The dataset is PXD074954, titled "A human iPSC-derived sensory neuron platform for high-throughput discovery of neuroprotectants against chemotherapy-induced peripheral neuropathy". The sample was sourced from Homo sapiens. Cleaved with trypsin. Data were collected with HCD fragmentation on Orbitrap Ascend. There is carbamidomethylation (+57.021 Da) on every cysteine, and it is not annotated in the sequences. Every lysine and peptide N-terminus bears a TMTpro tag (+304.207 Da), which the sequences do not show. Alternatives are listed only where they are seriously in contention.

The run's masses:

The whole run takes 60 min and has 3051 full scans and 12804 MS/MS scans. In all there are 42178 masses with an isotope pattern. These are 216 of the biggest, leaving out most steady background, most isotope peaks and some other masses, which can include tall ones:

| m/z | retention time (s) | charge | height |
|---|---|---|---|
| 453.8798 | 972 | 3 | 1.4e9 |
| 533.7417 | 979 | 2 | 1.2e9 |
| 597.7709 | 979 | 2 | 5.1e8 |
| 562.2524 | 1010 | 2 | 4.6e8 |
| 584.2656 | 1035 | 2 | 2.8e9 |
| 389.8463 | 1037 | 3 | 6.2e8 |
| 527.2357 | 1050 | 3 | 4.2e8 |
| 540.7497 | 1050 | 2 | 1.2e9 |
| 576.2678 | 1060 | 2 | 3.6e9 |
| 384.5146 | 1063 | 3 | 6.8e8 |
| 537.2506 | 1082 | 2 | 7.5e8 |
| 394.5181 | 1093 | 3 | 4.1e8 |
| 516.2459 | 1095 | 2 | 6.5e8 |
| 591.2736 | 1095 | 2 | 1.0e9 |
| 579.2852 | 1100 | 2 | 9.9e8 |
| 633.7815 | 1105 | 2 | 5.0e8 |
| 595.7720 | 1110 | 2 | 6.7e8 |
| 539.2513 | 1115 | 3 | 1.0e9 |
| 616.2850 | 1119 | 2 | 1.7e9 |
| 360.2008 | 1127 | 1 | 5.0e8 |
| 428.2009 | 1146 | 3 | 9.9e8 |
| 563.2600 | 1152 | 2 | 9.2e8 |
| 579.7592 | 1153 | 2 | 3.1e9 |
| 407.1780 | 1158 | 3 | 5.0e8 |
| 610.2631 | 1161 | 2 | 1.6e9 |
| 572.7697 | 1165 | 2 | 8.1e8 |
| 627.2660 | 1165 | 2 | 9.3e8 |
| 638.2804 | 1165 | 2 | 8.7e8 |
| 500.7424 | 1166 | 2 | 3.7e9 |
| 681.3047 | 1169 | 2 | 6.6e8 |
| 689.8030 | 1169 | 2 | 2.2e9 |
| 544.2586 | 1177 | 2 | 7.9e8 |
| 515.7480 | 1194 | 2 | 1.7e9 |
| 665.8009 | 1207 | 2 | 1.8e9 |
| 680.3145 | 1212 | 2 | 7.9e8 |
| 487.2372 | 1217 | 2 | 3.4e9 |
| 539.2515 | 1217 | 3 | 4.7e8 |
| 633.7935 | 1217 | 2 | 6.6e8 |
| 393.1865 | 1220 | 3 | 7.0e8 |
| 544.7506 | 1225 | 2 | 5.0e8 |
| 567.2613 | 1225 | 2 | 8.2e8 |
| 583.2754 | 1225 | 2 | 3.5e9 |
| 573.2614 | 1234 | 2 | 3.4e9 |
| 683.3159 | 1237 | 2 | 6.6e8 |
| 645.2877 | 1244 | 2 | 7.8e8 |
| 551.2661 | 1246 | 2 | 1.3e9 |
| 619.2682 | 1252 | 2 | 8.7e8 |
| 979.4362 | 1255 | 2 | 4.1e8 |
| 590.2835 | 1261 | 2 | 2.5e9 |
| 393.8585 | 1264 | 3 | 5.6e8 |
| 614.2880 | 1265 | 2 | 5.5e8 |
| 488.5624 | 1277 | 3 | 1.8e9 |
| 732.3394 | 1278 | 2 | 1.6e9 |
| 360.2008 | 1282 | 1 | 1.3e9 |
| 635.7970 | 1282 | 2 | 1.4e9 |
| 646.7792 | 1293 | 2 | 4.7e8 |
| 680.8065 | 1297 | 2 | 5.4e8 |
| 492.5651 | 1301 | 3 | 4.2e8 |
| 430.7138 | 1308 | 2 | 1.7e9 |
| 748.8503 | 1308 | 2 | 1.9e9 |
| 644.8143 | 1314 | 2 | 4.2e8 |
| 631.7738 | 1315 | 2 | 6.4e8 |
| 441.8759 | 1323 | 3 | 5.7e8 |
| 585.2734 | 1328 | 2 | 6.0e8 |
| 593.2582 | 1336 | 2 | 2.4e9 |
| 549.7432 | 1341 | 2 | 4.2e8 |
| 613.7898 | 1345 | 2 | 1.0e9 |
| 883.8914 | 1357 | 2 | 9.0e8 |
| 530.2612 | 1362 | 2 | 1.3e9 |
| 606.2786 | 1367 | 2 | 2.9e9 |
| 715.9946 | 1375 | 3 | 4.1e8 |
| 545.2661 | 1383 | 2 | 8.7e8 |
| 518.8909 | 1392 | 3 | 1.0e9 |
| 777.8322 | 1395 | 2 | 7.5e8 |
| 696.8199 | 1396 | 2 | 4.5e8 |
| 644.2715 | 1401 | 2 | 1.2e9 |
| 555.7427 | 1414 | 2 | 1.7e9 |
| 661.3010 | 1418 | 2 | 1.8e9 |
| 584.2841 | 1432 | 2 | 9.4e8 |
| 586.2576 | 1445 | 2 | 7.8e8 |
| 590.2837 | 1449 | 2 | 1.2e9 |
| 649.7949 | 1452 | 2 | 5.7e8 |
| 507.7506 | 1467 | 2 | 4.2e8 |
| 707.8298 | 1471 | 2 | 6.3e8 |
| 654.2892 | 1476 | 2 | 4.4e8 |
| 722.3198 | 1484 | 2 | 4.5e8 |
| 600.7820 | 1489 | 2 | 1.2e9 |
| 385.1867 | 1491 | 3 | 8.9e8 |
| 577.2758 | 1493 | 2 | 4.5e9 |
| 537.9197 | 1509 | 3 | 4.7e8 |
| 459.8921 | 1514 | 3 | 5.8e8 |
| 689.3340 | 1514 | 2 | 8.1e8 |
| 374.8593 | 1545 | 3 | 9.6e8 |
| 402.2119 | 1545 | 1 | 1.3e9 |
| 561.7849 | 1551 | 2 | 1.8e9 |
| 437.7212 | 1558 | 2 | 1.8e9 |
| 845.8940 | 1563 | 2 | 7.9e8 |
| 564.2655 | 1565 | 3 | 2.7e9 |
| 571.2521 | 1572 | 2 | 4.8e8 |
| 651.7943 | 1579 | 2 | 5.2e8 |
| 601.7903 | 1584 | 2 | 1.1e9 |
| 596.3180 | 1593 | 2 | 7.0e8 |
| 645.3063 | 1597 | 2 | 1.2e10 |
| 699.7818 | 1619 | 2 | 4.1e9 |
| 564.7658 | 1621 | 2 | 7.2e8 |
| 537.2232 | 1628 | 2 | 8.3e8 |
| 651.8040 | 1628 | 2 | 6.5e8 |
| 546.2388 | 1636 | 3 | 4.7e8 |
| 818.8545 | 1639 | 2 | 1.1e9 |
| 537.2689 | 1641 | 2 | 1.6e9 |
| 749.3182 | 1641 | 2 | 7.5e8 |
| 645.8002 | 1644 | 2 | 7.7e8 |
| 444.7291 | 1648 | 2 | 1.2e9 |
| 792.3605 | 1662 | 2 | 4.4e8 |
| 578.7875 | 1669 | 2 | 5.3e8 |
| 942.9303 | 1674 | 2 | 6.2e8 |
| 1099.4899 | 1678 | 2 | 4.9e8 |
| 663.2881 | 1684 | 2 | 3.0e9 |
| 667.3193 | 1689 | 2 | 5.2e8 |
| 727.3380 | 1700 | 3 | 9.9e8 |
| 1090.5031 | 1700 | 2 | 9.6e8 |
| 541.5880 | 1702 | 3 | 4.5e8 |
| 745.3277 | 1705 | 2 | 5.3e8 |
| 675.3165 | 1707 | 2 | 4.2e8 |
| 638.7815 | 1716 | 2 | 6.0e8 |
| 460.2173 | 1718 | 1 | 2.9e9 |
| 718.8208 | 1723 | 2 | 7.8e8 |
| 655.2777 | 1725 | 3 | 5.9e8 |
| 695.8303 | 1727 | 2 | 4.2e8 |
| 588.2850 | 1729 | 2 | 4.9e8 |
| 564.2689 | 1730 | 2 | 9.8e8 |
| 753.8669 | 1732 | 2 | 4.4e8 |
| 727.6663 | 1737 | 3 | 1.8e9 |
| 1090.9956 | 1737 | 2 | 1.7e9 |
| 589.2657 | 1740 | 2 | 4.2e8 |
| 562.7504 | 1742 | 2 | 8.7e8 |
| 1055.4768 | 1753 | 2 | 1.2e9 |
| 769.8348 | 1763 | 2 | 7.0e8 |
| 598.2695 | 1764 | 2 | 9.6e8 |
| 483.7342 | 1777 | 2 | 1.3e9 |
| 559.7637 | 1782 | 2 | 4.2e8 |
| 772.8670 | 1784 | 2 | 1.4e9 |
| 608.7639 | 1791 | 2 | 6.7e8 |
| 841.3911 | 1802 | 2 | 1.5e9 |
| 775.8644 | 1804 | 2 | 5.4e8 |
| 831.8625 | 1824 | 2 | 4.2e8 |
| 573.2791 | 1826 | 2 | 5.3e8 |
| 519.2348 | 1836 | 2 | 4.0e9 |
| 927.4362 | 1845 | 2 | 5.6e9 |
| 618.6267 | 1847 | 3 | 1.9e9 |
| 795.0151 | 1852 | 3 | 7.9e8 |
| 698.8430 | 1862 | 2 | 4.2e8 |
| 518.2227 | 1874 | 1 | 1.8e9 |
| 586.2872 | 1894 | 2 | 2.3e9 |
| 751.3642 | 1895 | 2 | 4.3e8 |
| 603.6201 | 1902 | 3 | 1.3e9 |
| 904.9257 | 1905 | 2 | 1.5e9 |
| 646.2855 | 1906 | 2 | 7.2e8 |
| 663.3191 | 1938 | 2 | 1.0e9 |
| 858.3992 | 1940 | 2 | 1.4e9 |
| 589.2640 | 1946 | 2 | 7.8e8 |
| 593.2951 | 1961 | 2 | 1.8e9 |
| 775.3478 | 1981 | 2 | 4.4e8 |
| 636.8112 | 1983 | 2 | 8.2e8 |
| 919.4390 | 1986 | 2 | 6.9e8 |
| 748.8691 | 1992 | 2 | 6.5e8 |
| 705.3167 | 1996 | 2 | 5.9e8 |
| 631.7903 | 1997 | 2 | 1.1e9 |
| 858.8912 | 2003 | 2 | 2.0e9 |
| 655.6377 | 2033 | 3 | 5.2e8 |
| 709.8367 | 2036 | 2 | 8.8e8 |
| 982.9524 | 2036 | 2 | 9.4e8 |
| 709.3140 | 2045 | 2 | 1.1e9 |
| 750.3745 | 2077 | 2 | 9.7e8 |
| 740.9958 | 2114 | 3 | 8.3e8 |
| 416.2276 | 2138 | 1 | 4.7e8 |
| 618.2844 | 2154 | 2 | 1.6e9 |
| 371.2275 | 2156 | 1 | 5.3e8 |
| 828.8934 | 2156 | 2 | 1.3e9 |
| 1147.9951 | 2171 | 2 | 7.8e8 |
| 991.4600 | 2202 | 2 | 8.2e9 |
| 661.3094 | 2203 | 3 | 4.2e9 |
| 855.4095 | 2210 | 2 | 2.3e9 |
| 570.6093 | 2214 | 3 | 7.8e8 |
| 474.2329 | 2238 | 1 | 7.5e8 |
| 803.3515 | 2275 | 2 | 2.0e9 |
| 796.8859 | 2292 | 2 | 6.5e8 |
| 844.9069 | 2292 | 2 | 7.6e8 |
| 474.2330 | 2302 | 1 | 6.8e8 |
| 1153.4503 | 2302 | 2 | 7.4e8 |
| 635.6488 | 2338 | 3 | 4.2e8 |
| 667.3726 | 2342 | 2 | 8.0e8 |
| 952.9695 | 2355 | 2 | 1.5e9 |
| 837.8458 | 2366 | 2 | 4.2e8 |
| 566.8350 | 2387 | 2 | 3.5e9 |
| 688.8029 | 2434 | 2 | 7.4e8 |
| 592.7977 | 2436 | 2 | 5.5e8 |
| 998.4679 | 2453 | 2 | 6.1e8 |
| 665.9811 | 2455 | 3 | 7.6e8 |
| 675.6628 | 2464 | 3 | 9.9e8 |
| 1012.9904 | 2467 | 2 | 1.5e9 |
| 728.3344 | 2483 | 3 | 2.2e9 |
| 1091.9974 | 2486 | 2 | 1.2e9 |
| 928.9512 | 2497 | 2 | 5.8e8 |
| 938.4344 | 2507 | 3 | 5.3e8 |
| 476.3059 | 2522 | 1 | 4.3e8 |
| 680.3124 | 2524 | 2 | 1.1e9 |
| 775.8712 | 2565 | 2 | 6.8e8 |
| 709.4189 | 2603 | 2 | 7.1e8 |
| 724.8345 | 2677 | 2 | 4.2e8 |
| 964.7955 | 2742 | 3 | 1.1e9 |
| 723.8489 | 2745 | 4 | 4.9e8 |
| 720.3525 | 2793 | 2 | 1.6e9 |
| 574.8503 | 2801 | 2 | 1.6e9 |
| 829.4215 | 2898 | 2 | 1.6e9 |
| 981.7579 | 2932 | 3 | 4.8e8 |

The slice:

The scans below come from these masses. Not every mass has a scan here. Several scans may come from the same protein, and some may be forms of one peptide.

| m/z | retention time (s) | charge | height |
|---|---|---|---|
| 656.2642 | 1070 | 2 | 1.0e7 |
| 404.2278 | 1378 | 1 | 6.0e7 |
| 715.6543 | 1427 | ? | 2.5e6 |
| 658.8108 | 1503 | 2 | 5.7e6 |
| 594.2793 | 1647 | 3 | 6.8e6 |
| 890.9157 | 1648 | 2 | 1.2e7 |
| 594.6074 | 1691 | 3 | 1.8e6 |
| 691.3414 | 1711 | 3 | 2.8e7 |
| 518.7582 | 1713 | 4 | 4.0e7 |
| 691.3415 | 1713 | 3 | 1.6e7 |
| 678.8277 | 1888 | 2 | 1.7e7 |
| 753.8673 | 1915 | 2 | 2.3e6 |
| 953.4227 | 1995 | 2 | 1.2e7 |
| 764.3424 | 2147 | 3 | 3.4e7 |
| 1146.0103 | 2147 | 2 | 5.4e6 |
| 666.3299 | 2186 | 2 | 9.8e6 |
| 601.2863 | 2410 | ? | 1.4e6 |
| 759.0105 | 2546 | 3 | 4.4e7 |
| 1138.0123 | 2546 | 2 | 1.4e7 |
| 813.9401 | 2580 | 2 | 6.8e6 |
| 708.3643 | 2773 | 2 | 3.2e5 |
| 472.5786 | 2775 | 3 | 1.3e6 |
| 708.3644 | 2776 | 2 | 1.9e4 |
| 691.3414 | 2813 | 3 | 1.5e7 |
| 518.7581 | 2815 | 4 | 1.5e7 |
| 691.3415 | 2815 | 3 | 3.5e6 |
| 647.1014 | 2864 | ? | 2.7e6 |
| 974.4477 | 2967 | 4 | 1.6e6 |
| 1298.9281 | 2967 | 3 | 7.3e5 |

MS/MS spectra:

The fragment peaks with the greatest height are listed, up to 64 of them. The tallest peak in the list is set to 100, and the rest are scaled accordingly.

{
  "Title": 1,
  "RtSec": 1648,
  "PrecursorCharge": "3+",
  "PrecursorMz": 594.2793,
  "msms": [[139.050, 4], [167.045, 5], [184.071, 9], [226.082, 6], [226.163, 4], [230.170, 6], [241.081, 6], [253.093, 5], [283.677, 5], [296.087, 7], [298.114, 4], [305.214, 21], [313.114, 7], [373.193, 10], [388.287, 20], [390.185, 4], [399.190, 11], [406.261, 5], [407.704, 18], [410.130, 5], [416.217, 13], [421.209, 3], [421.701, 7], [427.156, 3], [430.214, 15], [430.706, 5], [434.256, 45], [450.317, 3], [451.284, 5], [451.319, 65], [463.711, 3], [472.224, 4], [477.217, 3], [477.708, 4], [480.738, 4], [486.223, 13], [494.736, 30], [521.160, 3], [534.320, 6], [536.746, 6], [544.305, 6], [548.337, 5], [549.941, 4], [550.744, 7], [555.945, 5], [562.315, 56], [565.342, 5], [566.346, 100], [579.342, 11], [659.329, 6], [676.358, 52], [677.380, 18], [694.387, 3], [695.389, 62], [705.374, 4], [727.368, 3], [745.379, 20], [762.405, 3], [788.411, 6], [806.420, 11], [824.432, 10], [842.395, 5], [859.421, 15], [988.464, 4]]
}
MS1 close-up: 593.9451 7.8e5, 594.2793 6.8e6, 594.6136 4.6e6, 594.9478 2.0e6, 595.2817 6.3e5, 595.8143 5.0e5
Hits:
- EQNS[Phospho]NEEDK, probability 99%
Protein: Transport and Golgi organization protein 1 homolog (MIA3, Q5JRA6)
Ions assigned: [(226.163, "y1++"), (283.677, "y2++"), (305.214, "whole tag"), (406.261, "a1"), (434.256, "b1"), (451.319, "y1"), (534.320, "a2"), (544.305, "b2-H2O"), (548.337, "y2-H2O"), (562.315, "b2"), (566.346, "y2"), (659.329, "b3-NH3"), (676.358, "b3"), (677.380, "y3-H2O"), (695.389, "y3"), (745.379, "b4-H3PO4"), (806.420, "y4-H2O"), (824.432, "y4"), (859.421, "b5-H3PO4"), (988.464, "b6-H3PO4")]

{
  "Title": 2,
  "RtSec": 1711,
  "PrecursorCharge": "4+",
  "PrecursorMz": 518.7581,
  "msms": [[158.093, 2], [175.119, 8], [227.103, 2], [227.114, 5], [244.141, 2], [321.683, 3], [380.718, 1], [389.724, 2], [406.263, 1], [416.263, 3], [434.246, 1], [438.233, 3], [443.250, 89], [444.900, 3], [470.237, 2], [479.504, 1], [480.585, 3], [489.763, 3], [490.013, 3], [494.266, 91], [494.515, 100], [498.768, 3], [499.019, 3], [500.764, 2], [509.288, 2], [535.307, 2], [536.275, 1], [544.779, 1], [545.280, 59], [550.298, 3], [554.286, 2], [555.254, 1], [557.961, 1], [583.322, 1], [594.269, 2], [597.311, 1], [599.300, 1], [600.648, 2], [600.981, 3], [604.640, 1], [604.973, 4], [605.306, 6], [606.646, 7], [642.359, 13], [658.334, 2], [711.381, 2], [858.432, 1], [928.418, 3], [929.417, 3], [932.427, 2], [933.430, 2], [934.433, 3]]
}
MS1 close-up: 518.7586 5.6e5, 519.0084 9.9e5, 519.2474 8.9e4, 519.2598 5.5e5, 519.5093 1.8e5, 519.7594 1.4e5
Hits:
- TES[Phospho]RDVDSRPEIQR, probability 99%
Protein: CKLF-like MARVEL transmembrane domain-containing protein 4 (CMTM4, Q8IZR5)
Ions assigned: [(158.093, "y1-NH3"), (175.119, "y1"), (227.103, "int(PE)"), (244.141, "int(SR)"), (321.683, "y5++"), (380.718, "b4-H3PO4++"), (406.263, "b1"), (416.263, "y3"), (434.246, "y7-H2O++"), (438.233, "b5-H3PO4++"), (443.250, "y7++"), (470.237, "int(SRPE)"), (494.266, "precursor-H3PO4++++"), (494.515, "precursor-H3PO4++++ isotope"), (500.764, "y8++"), (535.307, "b2"), (545.280, "b7-H3PO4++"), (550.298, "y9++"), (594.269, "b7++"), (599.300, "y10-NH3++"), (642.359, "y5")]

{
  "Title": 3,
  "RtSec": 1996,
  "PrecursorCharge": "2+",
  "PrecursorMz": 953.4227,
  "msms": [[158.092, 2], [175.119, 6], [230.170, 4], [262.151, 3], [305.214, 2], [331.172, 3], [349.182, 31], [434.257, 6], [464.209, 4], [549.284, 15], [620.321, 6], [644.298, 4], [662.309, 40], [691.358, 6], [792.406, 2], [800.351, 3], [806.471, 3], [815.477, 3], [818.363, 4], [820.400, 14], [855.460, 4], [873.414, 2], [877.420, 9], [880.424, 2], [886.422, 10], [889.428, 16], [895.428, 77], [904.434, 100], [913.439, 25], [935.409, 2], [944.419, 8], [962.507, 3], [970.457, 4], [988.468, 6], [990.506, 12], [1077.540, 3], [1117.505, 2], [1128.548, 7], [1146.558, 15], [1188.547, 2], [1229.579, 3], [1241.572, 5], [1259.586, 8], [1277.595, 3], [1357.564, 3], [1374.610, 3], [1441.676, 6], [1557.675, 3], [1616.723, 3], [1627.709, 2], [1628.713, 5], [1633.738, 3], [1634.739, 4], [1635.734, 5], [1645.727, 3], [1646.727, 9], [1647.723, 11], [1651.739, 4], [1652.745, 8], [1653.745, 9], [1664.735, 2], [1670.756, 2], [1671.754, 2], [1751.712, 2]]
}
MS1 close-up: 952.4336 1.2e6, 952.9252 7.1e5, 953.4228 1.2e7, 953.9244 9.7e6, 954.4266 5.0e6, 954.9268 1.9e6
Hits:
- EDAAEGLSS[Phospho]PTDSSR, probability 99%
Protein: Kinase D-interacting substrate of 220 kDa (KIDINS220, Q9ULH0)
Ions assigned: [(158.092, "y1-NH3"), (175.119, "y1"), (262.151, "y2"), (305.214, "whole tag"), (331.172, "y3-H2O"), (349.182, "y3"), (434.257, "b1"), (464.209, "y4"), (549.284, "b2"), (620.321, "b3"), (644.298, "y6-H2O"), (662.309, "y6"), (691.358, "b4"), (792.406, "a5"), (818.363, "y8-H3PO4"), (820.400, "b5"), (877.420, "b6"), (904.434, "precursor-H3PO4++"), (944.419, "precursor-H2O++"), (962.507, "a7"), (988.468, "y10-H3PO4"), (990.506, "b7"), (1077.540, "b8"), (1117.505, "y11-H3PO4"), (1146.558, "b9-H3PO4"), (1188.547, "y12-H3PO4"), (1259.586, "y13-H3PO4"), (1357.564, "y13"), (1374.610, "y14-H3PO4"), (1557.675, "b12"), (1633.738, "b14-H3PO4"), (1634.739, "b14-H3PO4 isotope"), (1635.734, "b14-H3PO4 2nd isotope")]

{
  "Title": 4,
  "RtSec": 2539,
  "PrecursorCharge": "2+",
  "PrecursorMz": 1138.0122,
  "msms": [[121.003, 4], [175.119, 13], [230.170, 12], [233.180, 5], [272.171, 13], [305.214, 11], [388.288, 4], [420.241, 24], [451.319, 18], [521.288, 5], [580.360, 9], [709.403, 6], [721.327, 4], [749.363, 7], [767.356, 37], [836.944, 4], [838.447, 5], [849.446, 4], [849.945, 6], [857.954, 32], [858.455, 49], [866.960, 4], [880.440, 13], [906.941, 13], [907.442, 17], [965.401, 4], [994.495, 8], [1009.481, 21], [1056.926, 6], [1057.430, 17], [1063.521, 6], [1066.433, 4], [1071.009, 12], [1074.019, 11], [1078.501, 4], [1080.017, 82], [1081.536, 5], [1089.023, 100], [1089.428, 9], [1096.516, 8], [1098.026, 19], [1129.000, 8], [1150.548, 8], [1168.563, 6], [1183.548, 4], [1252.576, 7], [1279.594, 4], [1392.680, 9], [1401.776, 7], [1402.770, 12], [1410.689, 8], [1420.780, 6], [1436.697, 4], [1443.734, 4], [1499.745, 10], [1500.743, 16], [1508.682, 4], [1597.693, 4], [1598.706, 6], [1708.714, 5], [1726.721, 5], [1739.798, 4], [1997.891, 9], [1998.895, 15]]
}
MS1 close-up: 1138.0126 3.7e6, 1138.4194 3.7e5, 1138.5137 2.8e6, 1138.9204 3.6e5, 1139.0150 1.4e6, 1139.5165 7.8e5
Hits:
- DTMDLESSS[Phospho]SEEEK, probability 65%
- DTMDLESSSS[Phospho]EEEK, probability 35%
Protein: Transport and Golgi organization protein 1 homolog (MIA3, Q5JRA6)
Ions assigned under the best match: [(305.214, "whole tag"), (420.241, "b1"), (451.319, "y1"), (521.288, "b2"), (580.360, "y2"), (709.403, "y3"), (767.356, "b4"), (838.447, "y4"), (880.440, "b5"), (994.495, "y6-H3PO4"), (1009.481, "b6"), (1078.501, "b7-H2O"), (1081.536, "y7-H3PO4"), (1089.023, "precursor-H3PO4++"), (1096.516, "b7"), (1129.000, "precursor-H2O++"), (1168.563, "y8-H3PO4"), (1183.548, "b8"), (1252.576, "b9-H3PO4"), (1410.689, "y10-H3PO4"), (1597.693, "b12-H3PO4"), (1598.706, "b12-H3PO4 isotope"), (1726.721, "b13-H3PO4")]

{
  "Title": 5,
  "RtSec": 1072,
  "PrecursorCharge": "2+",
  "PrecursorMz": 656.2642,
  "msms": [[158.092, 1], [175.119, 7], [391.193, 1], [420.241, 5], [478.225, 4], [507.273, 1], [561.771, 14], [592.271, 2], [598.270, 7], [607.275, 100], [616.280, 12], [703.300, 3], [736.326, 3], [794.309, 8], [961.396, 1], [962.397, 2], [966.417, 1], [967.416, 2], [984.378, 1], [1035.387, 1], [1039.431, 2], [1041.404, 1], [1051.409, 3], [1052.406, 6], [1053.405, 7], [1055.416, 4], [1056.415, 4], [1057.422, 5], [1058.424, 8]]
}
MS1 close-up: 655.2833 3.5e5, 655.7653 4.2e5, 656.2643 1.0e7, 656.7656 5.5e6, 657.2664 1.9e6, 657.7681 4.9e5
Hits:
- DSCS[Phospho]SSER, probability 90%
Protein: Centrosomal protein of 128 kDa (CEP128, Q6ZU80)
Ions assigned: [(158.092, "y1-NH3"), (175.119, "y1"), (391.193, "y3"), (420.241, "b1"), (478.225, "y4"), (507.273, "b2"), (607.275, "precursor-H3PO4++"), (736.326, "b4-H3PO4"), (794.309, "y7-H3PO4"), (1039.431, "b7-H3PO4")]

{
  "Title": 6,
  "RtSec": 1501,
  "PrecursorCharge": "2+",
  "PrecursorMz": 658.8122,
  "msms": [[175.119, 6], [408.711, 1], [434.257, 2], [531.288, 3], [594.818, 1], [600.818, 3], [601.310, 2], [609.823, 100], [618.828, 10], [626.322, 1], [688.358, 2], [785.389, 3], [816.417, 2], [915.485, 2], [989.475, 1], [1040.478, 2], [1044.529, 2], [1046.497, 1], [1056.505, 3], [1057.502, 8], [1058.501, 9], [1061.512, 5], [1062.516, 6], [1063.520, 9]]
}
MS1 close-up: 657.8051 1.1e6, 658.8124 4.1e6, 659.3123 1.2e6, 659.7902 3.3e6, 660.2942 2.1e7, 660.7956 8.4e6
Hits:
- ENAS[Phospho]AGVER, probability 99%
Protein: Ras-related protein Rab-13 (RAB13, P51153)
Ions assigned: [(175.119, "y1"), (434.257, "b1"), (531.288, "y5"), (609.823, "precursor-H3PO4++"), (688.358, "b4-H3PO4"), (785.389, "y8-H3PO4"), (816.417, "b6-H3PO4"), (915.485, "b7-H3PO4"), (1044.529, "b8-H3PO4")]

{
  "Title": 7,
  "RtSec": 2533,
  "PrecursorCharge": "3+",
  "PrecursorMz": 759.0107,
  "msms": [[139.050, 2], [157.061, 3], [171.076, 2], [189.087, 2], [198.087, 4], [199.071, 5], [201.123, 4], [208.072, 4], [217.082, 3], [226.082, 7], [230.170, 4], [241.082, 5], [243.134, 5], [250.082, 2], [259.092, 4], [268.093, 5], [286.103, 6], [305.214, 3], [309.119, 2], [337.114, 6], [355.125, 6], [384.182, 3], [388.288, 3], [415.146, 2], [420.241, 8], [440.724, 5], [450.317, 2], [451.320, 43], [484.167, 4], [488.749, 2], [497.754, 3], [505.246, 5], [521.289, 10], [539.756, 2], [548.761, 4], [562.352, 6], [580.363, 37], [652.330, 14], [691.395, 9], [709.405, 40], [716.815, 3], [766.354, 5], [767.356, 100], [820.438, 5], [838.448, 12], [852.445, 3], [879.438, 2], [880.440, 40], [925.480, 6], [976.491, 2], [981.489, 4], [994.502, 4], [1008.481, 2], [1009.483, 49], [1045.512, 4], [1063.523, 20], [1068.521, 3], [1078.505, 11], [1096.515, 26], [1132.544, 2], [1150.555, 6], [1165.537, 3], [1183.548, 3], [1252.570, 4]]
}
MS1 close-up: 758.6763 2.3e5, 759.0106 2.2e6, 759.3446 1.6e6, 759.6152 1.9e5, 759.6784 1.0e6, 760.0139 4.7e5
Hits:
- DTMDLESSS[Phospho]SEEEK, probability 90%
- DTMDLESSSS[Phospho]EEEK, probability 5%
Protein: Transport and Golgi organization protein 1 homolog (MIA3, Q5JRA6)
Ions assigned under the best match: [(189.087, "int(ES-CO)"), (199.071, "int(ES-H2O)"), (217.082, "int(ES)"), (241.082, "int(EE-H2O)"), (243.134, "int(LE)"), (259.092, "int(EE)"), (305.214, "whole tag"), (420.241, "b1"), (451.320, "y1"), (497.754, "y6-H3PO4++"), (521.289, "b2"), (562.352, "y2-H2O"), (580.363, "y2"), (652.330, "b3"), (691.395, "y3-H2O"), (709.405, "y3"), (767.356, "b4"), (820.438, "y4-H2O"), (838.448, "y4"), (852.445, "a5"), (880.440, "b5"), (925.480, "y5"), (981.489, "a6"), (994.502, "y6-H3PO4"), (1009.483, "b6"), (1068.521, "a7"), (1078.505, "b7-H2O"), (1096.515, "b7"), (1165.537, "b8-H2O"), (1183.548, "b8"), (1252.570, "b9-H3PO4")]

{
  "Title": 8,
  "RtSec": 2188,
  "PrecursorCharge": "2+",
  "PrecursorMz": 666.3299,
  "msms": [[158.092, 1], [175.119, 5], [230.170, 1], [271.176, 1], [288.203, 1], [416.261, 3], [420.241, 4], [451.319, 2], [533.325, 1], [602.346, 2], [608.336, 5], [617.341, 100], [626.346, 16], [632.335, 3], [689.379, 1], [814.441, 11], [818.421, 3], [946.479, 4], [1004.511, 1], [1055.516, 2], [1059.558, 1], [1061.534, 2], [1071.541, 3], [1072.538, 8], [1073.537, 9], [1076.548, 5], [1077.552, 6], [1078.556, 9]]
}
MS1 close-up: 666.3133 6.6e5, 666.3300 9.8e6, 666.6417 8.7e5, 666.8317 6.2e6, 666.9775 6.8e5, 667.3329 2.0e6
Hits:
- DLS[Phospho]SEQIR, probability 98%
Protein: Centrosomal protein of 128 kDa (CEP128, Q6ZU80)
Ions assigned: [(158.092, "y1-NH3"), (175.119, "y1"), (271.176, "y2-NH3"), (288.203, "y2"), (416.261, "y3"), (420.241, "b1"), (533.325, "b2"), (602.346, "b3-H3PO4"), (617.341, "precursor-H3PO4++"), (632.335, "y5"), (689.379, "b4-H3PO4"), (814.441, "y7-H3PO4"), (818.421, "b5-H3PO4"), (946.479, "b6-H3PO4"), (1059.558, "b7-H3PO4")]

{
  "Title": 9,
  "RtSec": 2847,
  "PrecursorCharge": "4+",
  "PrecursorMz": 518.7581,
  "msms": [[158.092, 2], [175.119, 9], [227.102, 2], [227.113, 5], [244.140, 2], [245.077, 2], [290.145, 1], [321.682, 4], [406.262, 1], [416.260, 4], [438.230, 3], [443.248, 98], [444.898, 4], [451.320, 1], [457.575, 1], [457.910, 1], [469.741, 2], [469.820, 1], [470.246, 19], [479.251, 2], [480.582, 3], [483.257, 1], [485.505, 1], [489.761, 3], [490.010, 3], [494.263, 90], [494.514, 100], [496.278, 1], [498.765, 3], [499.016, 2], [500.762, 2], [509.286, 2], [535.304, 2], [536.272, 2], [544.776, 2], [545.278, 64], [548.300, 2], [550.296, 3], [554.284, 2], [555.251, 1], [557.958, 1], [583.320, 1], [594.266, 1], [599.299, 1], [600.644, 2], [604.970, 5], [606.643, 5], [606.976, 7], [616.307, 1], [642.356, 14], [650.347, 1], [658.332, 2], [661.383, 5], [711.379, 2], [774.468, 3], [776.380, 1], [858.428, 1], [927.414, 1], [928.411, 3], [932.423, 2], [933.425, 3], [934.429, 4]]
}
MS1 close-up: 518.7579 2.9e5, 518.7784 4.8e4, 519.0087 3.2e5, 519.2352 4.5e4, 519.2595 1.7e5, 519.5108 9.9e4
The same precursor as scan 2, but 19 min later. Shared peaks include scan 2's b7++, y1, y3, y5, y5++, y7++, y8++ and y9++.
Hits:
- TES[Phospho]RDVDSRPEIQR, probability 99%
Protein: CKLF-like MARVEL transmembrane domain-containing protein 4 (CMTM4, Q8IZR5)
Ions assigned: [(158.092, "y1-NH3"), (175.119, "y1"), (227.102, "int(PE)"), (244.140, "int(SR)"), (321.682, "y5++"), (406.262, "b1"), (416.260, "y3"), (438.230, "b5-H3PO4++"), (443.248, "y7++"), (457.575, "y11+++"), (457.910, "y11+++ isotope"), (494.263, "precursor-H3PO4++++"), (494.514, "precursor-H3PO4++++ isotope"), (500.762, "y8++"), (535.304, "b2"), (545.278, "b7-H3PO4++"), (550.296, "y9++"), (594.266, "b7++"), (599.299, "y10-NH3++"), (642.356, "y5")]

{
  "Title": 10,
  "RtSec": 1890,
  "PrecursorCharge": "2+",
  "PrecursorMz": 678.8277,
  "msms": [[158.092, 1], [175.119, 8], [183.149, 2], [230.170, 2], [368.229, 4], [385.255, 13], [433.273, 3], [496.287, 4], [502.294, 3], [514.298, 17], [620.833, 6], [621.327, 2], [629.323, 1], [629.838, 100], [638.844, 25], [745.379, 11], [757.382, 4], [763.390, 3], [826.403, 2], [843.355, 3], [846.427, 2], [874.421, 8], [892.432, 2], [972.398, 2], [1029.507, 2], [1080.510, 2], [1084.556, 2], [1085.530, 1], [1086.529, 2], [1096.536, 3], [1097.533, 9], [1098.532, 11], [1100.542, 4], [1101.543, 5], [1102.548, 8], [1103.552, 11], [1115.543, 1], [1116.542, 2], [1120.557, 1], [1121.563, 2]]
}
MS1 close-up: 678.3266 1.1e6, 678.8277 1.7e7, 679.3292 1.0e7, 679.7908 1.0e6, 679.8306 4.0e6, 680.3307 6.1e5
Hits:
- QS[Phospho]QDEPLR, probability 99%
Protein: TAR DNA-binding protein 43 (TARDBP, Q13148)
Ions assigned: [(158.092, "y1-NH3"), (175.119, "y1"), (368.229, "y3-NH3"), (385.255, "y3"), (433.273, "b1"), (496.287, "y4-H2O"), (502.294, "b2-H3PO4"), (514.298, "y4"), (629.323, "y5"), (629.838, "precursor-H3PO4++"), (745.379, "b4-H3PO4"), (757.382, "y6"), (826.403, "y7-H3PO4"), (843.355, "b4"), (874.421, "b5-H3PO4"), (972.398, "b5"), (1084.556, "b7-H3PO4")]

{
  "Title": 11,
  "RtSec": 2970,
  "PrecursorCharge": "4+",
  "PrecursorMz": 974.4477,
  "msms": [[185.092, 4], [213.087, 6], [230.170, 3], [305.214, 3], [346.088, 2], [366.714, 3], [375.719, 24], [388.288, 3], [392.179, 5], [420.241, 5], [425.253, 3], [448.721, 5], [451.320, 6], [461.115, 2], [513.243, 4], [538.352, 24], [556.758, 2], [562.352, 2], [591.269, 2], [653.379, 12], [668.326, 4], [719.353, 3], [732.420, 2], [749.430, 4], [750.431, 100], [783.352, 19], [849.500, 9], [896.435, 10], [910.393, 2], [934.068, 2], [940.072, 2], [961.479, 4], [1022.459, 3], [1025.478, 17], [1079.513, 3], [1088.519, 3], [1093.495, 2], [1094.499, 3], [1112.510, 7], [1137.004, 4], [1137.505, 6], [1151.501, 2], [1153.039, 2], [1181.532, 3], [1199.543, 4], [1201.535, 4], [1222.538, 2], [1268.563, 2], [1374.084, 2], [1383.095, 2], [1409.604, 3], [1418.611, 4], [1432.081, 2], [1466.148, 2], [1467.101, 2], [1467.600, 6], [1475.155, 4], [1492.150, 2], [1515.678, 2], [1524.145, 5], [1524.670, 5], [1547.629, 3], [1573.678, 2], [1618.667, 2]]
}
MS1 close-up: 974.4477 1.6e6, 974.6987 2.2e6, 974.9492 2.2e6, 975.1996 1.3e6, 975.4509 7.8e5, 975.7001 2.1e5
Hits:
- DTM[Oxidation]DLESSS[Phospho]SEEEKEDDDDALVPDSK, probability 55%
- DTM[Oxidation]DLESSSS[Phospho]EEEKEDDDDALVPDSK, probability 25%
- DTM[Oxidation]DLESS[Phospho]SSEEEKEDDDDALVPDSK, probability 15%
Protein: Transport and Golgi organization protein 1 homolog (MIA3, Q5JRA6)
Ions assigned under the best match: [(185.092, "int(PD-CO)"), (213.087, "int(PD)"), (305.214, "whole tag"), (346.088, "int(DDD)"), (366.714, "y4-H2O++"), (375.719, "y4++"), (420.241, "b1"), (425.253, "y5++"), (451.320, "y1"), (461.115, "int(DDDD)"), (538.352, "y2"), (562.352, "int(EK)"), (653.379, "y3"), (668.326, "b3"), (719.353, "b4-CH4SO"), (732.420, "y4-H2O"), (750.431, "y4"), (783.352, "b4"), (849.500, "y5"), (896.435, "b5"), (961.479, "b6-CH4SO"), (1025.478, "b6"), (1094.499, "b7-H2O"), (1112.510, "b7"), (1137.004, "b14++"), (1137.505, "b14++ isotope"), (1181.532, "b8-H2O"), (1199.543, "b8"), (1201.535, "b15++"), (1268.563, "b9-H3PO4"), (1467.101, "b20++"), (1467.600, "b20++ isotope")]

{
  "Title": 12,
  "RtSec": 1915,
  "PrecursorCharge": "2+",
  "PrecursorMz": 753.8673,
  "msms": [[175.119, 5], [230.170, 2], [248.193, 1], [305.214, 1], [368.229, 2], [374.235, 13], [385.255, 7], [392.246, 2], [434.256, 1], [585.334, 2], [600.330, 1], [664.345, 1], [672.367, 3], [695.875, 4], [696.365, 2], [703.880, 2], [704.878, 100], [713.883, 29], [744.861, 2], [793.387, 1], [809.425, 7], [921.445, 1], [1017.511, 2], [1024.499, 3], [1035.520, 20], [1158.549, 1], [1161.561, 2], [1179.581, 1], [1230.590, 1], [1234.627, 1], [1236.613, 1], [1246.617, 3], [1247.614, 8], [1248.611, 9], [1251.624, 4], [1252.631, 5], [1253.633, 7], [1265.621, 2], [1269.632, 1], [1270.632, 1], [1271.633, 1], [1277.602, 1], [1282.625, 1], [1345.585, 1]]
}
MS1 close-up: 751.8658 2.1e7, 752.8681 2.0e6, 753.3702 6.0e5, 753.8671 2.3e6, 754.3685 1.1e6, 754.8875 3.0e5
Hits:
- S[Phospho]PEHSAEPIR, probability 99%
Protein: Kinase D-interacting substrate of 220 kDa (KIDINS220, Q9ULH0)
Ions assigned: [(175.119, "y1"), (305.214, "whole tag"), (368.229, "y3-NH3"), (385.255, "y3"), (585.334, "y5"), (600.330, "b3-H3PO4"), (672.367, "y6"), (704.878, "precursor-H3PO4++"), (744.861, "precursor-H2O++"), (809.425, "y7"), (921.445, "y8-NH3"), (1017.511, "y9-H2O"), (1024.499, "b7-H3PO4"), (1035.520, "y9"), (1234.627, "b9-H3PO4")]

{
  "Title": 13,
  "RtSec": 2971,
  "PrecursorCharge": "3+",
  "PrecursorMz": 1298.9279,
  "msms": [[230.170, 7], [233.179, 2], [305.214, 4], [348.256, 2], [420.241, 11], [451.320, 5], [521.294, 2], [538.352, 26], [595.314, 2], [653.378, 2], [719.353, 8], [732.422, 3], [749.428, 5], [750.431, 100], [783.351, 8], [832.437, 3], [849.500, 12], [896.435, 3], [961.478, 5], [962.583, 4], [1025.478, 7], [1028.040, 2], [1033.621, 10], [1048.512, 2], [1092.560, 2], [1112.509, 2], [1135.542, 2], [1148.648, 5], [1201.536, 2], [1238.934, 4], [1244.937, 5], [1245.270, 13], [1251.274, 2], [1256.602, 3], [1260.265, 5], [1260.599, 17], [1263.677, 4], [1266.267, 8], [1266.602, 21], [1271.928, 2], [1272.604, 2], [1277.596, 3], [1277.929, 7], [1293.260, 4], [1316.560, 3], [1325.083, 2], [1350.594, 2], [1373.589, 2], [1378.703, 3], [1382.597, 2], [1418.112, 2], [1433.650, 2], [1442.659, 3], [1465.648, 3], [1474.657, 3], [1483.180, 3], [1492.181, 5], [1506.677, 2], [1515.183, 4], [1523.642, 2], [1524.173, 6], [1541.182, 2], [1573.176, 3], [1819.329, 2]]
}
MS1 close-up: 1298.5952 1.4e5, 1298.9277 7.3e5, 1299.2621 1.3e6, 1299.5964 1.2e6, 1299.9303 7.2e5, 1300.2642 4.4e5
Hits:
- DTM[Oxidation]DLESS[Phospho]SSEEEKEDDDDALVPDSK, probability 40%
- DTM[Oxidation]DLESSS[Phospho]SEEEKEDDDDALVPDSK, probability 30%
- DTM[Oxidation]DLESSSS[Phospho]EEEKEDDDDALVPDSK, probability 25%
Protein: Transport and Golgi organization protein 1 homolog (MIA3, Q5JRA6)
Ions assigned under the best match: [(305.214, "whole tag"), (420.241, "b1"), (451.320, "y1"), (521.294, "b2"), (538.352, "y2"), (653.378, "y3"), (719.353, "b4-CH4SO"), (732.422, "y4-H2O"), (750.431, "y4"), (783.351, "b4"), (832.437, "b5-CH4SO"), (849.500, "y5"), (896.435, "b5"), (961.478, "b6-CH4SO"), (962.583, "y6"), (1025.478, "b6"), (1028.040, "y13++"), (1033.621, "y7"), (1048.512, "b7-CH4SO"), (1092.560, "y14++"), (1112.509, "b7"), (1148.648, "y8"), (1201.536, "b15++"), (1256.602, "y17-NH3++"), (1263.677, "y9"), (1266.267, "precursor-H3PO4+++"), (1266.602, "precursor-H3PO4+++ isotope"), (1277.596, "precursor-CH4SO+++"), (1277.929, "precursor-CH4SO+++ isotope"), (1293.260, "precursor-NH3+++"), (1316.560, "b17++"), (1325.083, "b18-H3PO4++"), (1378.703, "y10"), (1382.597, "b19-H3PO4++"), (1418.112, "b20-H3PO4++"), (1474.657, "b21-H3PO4++"), (1523.642, "b21++"), (1524.173, "b22-H3PO4++"), (1573.176, "b22++")]

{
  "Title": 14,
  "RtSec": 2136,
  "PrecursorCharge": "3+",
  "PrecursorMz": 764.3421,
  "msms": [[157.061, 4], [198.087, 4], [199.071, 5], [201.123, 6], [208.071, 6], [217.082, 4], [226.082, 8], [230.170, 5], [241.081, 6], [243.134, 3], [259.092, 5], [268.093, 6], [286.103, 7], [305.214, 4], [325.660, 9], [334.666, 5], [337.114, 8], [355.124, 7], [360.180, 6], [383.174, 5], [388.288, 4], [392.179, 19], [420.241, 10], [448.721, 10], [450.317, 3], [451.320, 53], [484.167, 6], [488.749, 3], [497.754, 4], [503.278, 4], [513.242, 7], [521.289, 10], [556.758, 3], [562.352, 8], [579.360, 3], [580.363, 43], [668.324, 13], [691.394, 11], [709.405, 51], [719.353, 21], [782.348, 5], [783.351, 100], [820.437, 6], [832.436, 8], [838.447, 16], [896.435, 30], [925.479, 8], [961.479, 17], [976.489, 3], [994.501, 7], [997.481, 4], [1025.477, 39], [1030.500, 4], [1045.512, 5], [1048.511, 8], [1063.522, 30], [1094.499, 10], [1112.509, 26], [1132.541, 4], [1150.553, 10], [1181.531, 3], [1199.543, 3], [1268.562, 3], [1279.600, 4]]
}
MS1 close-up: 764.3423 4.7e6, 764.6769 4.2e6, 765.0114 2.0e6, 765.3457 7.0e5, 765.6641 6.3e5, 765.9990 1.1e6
Relative to scan 7, the neutral mass is about 15.99 Da heavier. Shared peaks include that scan's b1, b2, y1, y2, y3, y4 and y5. Moved by the same mass: scan 7's b3 to 668.324, b4 to 783.351, b5 to 896.435, b6 to 1025.477, b7 to 1112.509.
Hits:
- DTM[Oxidation]DLESSS[Phospho]SEEEK, probability 90%
- DTM[Oxidation]DLESSSS[Phospho]EEEK, probability 10%
Protein: Transport and Golgi organization protein 1 homolog (MIA3, Q5JRA6)
Ions assigned under the best match: [(199.071, "int(ES-H2O)"), (217.082, "int(ES)"), (241.081, "int(EE-H2O)"), (243.134, "int(LE)"), (259.092, "int(EE)"), (305.214, "whole tag"), (420.241, "b1"), (451.320, "y1"), (497.754, "y6-H3PO4++"), (503.278, "b2-H2O"), (521.289, "b2"), (562.352, "y2-H2O"), (580.363, "y2"), (668.324, "b3"), (691.394, "y3-H2O"), (709.405, "y3"), (719.353, "b4-CH4SO"), (783.351, "b4"), (820.437, "y4-H2O"), (832.436, "b5-CH4SO"), (838.447, "y4"), (896.435, "b5"), (925.479, "y5"), (961.479, "b6-CH4SO"), (994.501, "y6-H3PO4"), (997.481, "a6"), (1025.477, "b6"), (1048.511, "b7-CH4SO"), (1094.499, "b7-H2O"), (1112.509, "b7"), (1181.531, "b8-H2O"), (1199.543, "b8"), (1268.562, "b9-H3PO4")]

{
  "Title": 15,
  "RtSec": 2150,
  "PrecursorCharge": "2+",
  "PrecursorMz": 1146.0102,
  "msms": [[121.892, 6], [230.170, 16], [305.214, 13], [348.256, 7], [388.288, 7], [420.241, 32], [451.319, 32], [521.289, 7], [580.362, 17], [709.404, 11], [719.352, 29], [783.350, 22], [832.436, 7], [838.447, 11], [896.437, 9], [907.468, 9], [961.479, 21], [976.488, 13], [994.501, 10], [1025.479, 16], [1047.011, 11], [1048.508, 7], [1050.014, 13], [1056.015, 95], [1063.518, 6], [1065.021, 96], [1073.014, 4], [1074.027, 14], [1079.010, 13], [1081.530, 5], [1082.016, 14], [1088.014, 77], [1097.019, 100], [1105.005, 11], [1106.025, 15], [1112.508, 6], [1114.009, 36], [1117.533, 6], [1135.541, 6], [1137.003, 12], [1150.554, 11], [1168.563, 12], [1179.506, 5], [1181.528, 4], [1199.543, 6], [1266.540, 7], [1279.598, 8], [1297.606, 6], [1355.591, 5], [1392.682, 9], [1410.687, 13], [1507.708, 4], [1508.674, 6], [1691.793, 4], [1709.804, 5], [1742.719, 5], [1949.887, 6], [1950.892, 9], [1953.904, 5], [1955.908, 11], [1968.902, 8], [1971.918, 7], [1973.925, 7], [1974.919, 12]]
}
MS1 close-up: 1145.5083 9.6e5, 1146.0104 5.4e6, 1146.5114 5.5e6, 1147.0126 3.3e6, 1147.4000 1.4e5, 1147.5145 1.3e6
Same neutral mass as scan 14, at another charge and at about the same time. A modification may sit on another residue here, which would move the fragments between the two sites. The peaks in common include that scan's b5, b6, b7, b8, y1, y2, y3 and y4.
Hits:
- DTM[Oxidation]DLESSSS[Phospho]EEEK, probability 95%
Protein: Transport and Golgi organization protein 1 homolog (MIA3, Q5JRA6)
Ions assigned: [(305.214, "whole tag"), (420.241, "b1"), (451.319, "y1"), (521.289, "b2"), (580.362, "y2"), (709.404, "y3"), (719.352, "b4-CH4SO"), (783.350, "b4"), (832.436, "b5-CH4SO"), (838.447, "y4"), (896.437, "b5"), (907.468, "y5-H3PO4"), (961.479, "b6-CH4SO"), (994.501, "y6-H3PO4"), (1025.479, "b6"), (1048.508, "b7-CH4SO"), (1081.530, "y7-H3PO4"), (1097.019, "precursor-H3PO4++"), (1112.508, "b7"), (1114.009, "precursor-CH4SO++"), (1135.541, "b8-CH4SO"), (1137.003, "precursor-H2O++"), (1168.563, "y8-H3PO4"), (1179.506, "y7"), (1181.528, "b8-H2O"), (1199.543, "b8"), (1266.540, "y8"), (1297.606, "y9-H3PO4"), (1355.591, "b10-H3PO4"), (1410.687, "y10-H3PO4"), (1508.674, "y10"), (1742.719, "b13-H3PO4")]

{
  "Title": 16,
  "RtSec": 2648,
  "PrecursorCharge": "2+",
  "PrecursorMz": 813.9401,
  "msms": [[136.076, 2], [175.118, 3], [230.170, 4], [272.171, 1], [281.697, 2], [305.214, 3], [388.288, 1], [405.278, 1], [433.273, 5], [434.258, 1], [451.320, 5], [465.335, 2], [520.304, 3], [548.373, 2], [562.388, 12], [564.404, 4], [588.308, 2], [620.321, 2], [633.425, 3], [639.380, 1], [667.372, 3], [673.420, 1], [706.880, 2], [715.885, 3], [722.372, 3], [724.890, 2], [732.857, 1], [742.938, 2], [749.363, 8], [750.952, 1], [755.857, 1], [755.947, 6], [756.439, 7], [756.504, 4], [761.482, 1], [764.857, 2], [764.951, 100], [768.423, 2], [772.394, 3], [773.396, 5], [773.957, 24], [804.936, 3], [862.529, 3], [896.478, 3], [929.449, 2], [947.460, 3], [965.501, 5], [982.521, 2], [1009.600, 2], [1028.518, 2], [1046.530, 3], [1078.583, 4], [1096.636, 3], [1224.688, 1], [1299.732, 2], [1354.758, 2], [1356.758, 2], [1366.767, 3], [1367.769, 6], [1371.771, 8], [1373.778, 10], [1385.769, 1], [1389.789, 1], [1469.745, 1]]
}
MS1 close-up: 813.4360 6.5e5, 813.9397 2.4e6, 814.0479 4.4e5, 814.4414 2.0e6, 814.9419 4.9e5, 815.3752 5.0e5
Hits:
- QSFTQS[Phospho]LK, probability 99%
Protein: Kinesin-like protein KIF13A (KIF13A, Q9H1H9)
Ions assigned: [(305.214, "whole tag"), (405.278, "a1"), (433.273, "b1"), (451.320, "y1"), (520.304, "b2"), (564.404, "y2"), (633.425, "y3-H3PO4"), (639.380, "a3"), (667.372, "b3"), (761.482, "y4-H3PO4"), (764.951, "precursor-H3PO4++"), (768.423, "b4"), (804.936, "precursor-H2O++"), (862.529, "y5-H3PO4"), (896.478, "b5"), (965.501, "b6-H3PO4"), (1009.600, "y6-H3PO4"), (1078.583, "b7-H3PO4"), (1096.636, "y7-H3PO4")]

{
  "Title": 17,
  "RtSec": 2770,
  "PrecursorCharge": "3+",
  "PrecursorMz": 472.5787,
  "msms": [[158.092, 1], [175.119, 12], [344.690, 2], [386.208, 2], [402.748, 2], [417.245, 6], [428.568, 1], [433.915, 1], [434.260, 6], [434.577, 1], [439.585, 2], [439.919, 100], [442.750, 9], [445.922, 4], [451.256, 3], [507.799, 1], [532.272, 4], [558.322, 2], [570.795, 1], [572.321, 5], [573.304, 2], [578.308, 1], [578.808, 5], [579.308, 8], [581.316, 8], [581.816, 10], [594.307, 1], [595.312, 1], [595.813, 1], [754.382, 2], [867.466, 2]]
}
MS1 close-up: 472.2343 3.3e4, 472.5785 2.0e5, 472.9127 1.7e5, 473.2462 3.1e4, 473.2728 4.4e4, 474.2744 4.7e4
Hits:
- ELT[Phospho]RDLER, probability 99%
Protein: StAR-related lipid transfer protein 3 (STARD3, Q14849)
Ions assigned: [(158.092, "y1-NH3"), (175.119, "y1"), (344.690, "y5++"), (386.208, "y6-H3PO4++"), (417.245, "y3"), (434.260, "b1"), (439.919, "precursor-H3PO4+++"), (442.750, "y7-H3PO4++"), (451.256, "b5-H3PO4++"), (507.799, "b6-H3PO4++"), (532.272, "y4"), (572.321, "b7-H3PO4++")]

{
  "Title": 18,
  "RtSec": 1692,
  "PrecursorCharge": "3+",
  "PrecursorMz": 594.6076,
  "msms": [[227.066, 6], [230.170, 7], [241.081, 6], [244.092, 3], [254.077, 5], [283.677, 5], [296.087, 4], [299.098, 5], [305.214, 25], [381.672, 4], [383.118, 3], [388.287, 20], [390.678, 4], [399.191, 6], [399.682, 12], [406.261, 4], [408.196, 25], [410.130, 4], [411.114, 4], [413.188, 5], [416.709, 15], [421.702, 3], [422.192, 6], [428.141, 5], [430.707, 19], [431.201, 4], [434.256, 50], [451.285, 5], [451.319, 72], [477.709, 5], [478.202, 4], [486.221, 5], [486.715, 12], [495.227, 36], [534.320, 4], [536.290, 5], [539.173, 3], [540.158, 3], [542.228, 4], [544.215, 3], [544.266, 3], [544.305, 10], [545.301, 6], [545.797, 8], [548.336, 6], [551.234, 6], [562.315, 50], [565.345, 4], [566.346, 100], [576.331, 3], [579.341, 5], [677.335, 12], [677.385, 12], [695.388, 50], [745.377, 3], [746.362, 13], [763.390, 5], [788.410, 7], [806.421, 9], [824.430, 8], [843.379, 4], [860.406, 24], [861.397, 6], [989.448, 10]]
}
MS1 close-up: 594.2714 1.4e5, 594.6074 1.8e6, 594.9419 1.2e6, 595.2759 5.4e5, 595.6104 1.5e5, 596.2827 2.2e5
Compared with scan 1, this peptide measures about 0.98 Da heavier. Shared peaks include scan 1's b1, b2, y1, y2, y2++, y3 and y4. Shifted by that mass: that scan's b3 to 677.335.
Hits:
- EQN[Deamidated]S[Phospho]NEEDK, probability 90%
Protein: Transport and Golgi organization protein 1 homolog (MIA3, Q5JRA6)
Ions assigned: [(244.092, "int(QN[Deamidated])"), (283.677, "y2++"), (305.214, "whole tag"), (406.261, "a1"), (434.256, "b1"), (451.319, "y1"), (534.320, "a2"), (544.305, "b2-H2O"), (548.336, "y2-H2O"), (562.315, "b2"), (566.346, "y2"), (677.335, "b3"), (677.385, "y3-H2O"), (695.388, "y3"), (746.362, "b4-H3PO4"), (806.421, "y4-H2O"), (824.430, "y4"), (860.406, "b5-H3PO4"), (989.448, "b6-H3PO4")]

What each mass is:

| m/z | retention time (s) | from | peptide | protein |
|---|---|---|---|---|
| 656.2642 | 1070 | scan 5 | DSCS[Phospho]SSER | CEP128 |
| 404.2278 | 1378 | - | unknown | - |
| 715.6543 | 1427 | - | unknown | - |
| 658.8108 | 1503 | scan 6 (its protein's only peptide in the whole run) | ENAS[Phospho]AGVER | RAB13 (rests on one peptide) |
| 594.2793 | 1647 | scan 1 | EQNS[Phospho]NEEDK | MIA3 |
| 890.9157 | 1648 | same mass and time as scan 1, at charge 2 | EQNS[Phospho]NEEDK | MIA3 |
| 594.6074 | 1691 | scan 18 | EQN[Deamidated]S[Phospho]NEEDK | MIA3 |
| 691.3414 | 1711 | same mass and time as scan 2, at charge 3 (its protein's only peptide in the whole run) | TES[Phospho]RDVDSRPEIQR | CMTM4 (rests on one peptide) |
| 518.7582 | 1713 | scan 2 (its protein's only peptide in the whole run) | TES[Phospho]RDVDSRPEIQR | CMTM4 (rests on one peptide) |
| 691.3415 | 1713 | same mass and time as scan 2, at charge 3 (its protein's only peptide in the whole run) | TES[Phospho]RDVDSRPEIQR | CMTM4 (rests on one peptide) |
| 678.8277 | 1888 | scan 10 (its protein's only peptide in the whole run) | QS[Phospho]QDEPLR | TARDBP (rests on one peptide) |
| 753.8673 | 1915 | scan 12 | S[Phospho]PEHSAEPIR | KIDINS220 |
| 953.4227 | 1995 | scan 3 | EDAAEGLSS[Phospho]PTDSSR | KIDINS220 |
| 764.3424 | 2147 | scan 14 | DTM[Oxidation]DLESSS[Phospho]SEEEK (site uncertain) | MIA3 |
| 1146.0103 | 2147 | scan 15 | DTM[Oxidation]DLESSSS[Phospho]EEEK | MIA3 |
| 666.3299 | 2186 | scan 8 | DLS[Phospho]SEQIR | CEP128 |
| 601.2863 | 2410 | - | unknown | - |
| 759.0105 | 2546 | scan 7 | DTMDLESSS[Phospho]SEEEK (site uncertain) | MIA3 |
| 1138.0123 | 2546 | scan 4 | DTMDLESSS[Phospho]SEEEK (site uncertain) | MIA3 |
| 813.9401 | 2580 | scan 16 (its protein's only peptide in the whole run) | QSFTQS[Phospho]LK | KIF13A (rests on one peptide) |
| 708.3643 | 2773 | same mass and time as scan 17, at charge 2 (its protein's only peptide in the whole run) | ELT[Phospho]RDLER | STARD3 (rests on one peptide) |
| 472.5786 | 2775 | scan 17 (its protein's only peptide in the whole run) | ELT[Phospho]RDLER | STARD3 (rests on one peptide) |
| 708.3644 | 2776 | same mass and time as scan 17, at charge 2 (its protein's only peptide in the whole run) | ELT[Phospho]RDLER | STARD3 (rests on one peptide) |
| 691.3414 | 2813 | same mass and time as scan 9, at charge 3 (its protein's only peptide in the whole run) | TES[Phospho]RDVDSRPEIQR | CMTM4 (rests on one peptide) |
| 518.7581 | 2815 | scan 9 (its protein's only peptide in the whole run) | TES[Phospho]RDVDSRPEIQR | CMTM4 (rests on one peptide) |
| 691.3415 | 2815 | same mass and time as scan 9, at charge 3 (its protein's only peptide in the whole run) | TES[Phospho]RDVDSRPEIQR | CMTM4 (rests on one peptide) |
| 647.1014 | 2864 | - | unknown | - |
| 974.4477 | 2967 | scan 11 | DTM[Oxidation]DLESSS[Phospho]SEEEKEDDDDALVPDSK (site uncertain) | MIA3 |
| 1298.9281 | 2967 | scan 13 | DTM[Oxidation]DLESS[Phospho]SSEEEKEDDDDALVPDSK (site uncertain) | MIA3 |

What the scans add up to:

- Scans 1, 4, 7, 11, 13, 14, 15 and 18: 3 peptides of Transport and Golgi organization protein 1 homolog (MIA3, Q5JRA6). These scans cover residues 355-363 and 399-424 of its 1907 residues.
- Scans 3 and 12: 2 peptides of Kinase D-interacting substrate of 220 kDa (KIDINS220, Q9ULH0). These scans cover residues 1181-1195 and 1555-1564 of its 1771 residues.
- Scans 5 and 8: 2 peptides of Centrosomal protein of 128 kDa (CEP128, Q6ZU80). These scans cover residues 170-177 and 987-994 of its 1094 residues.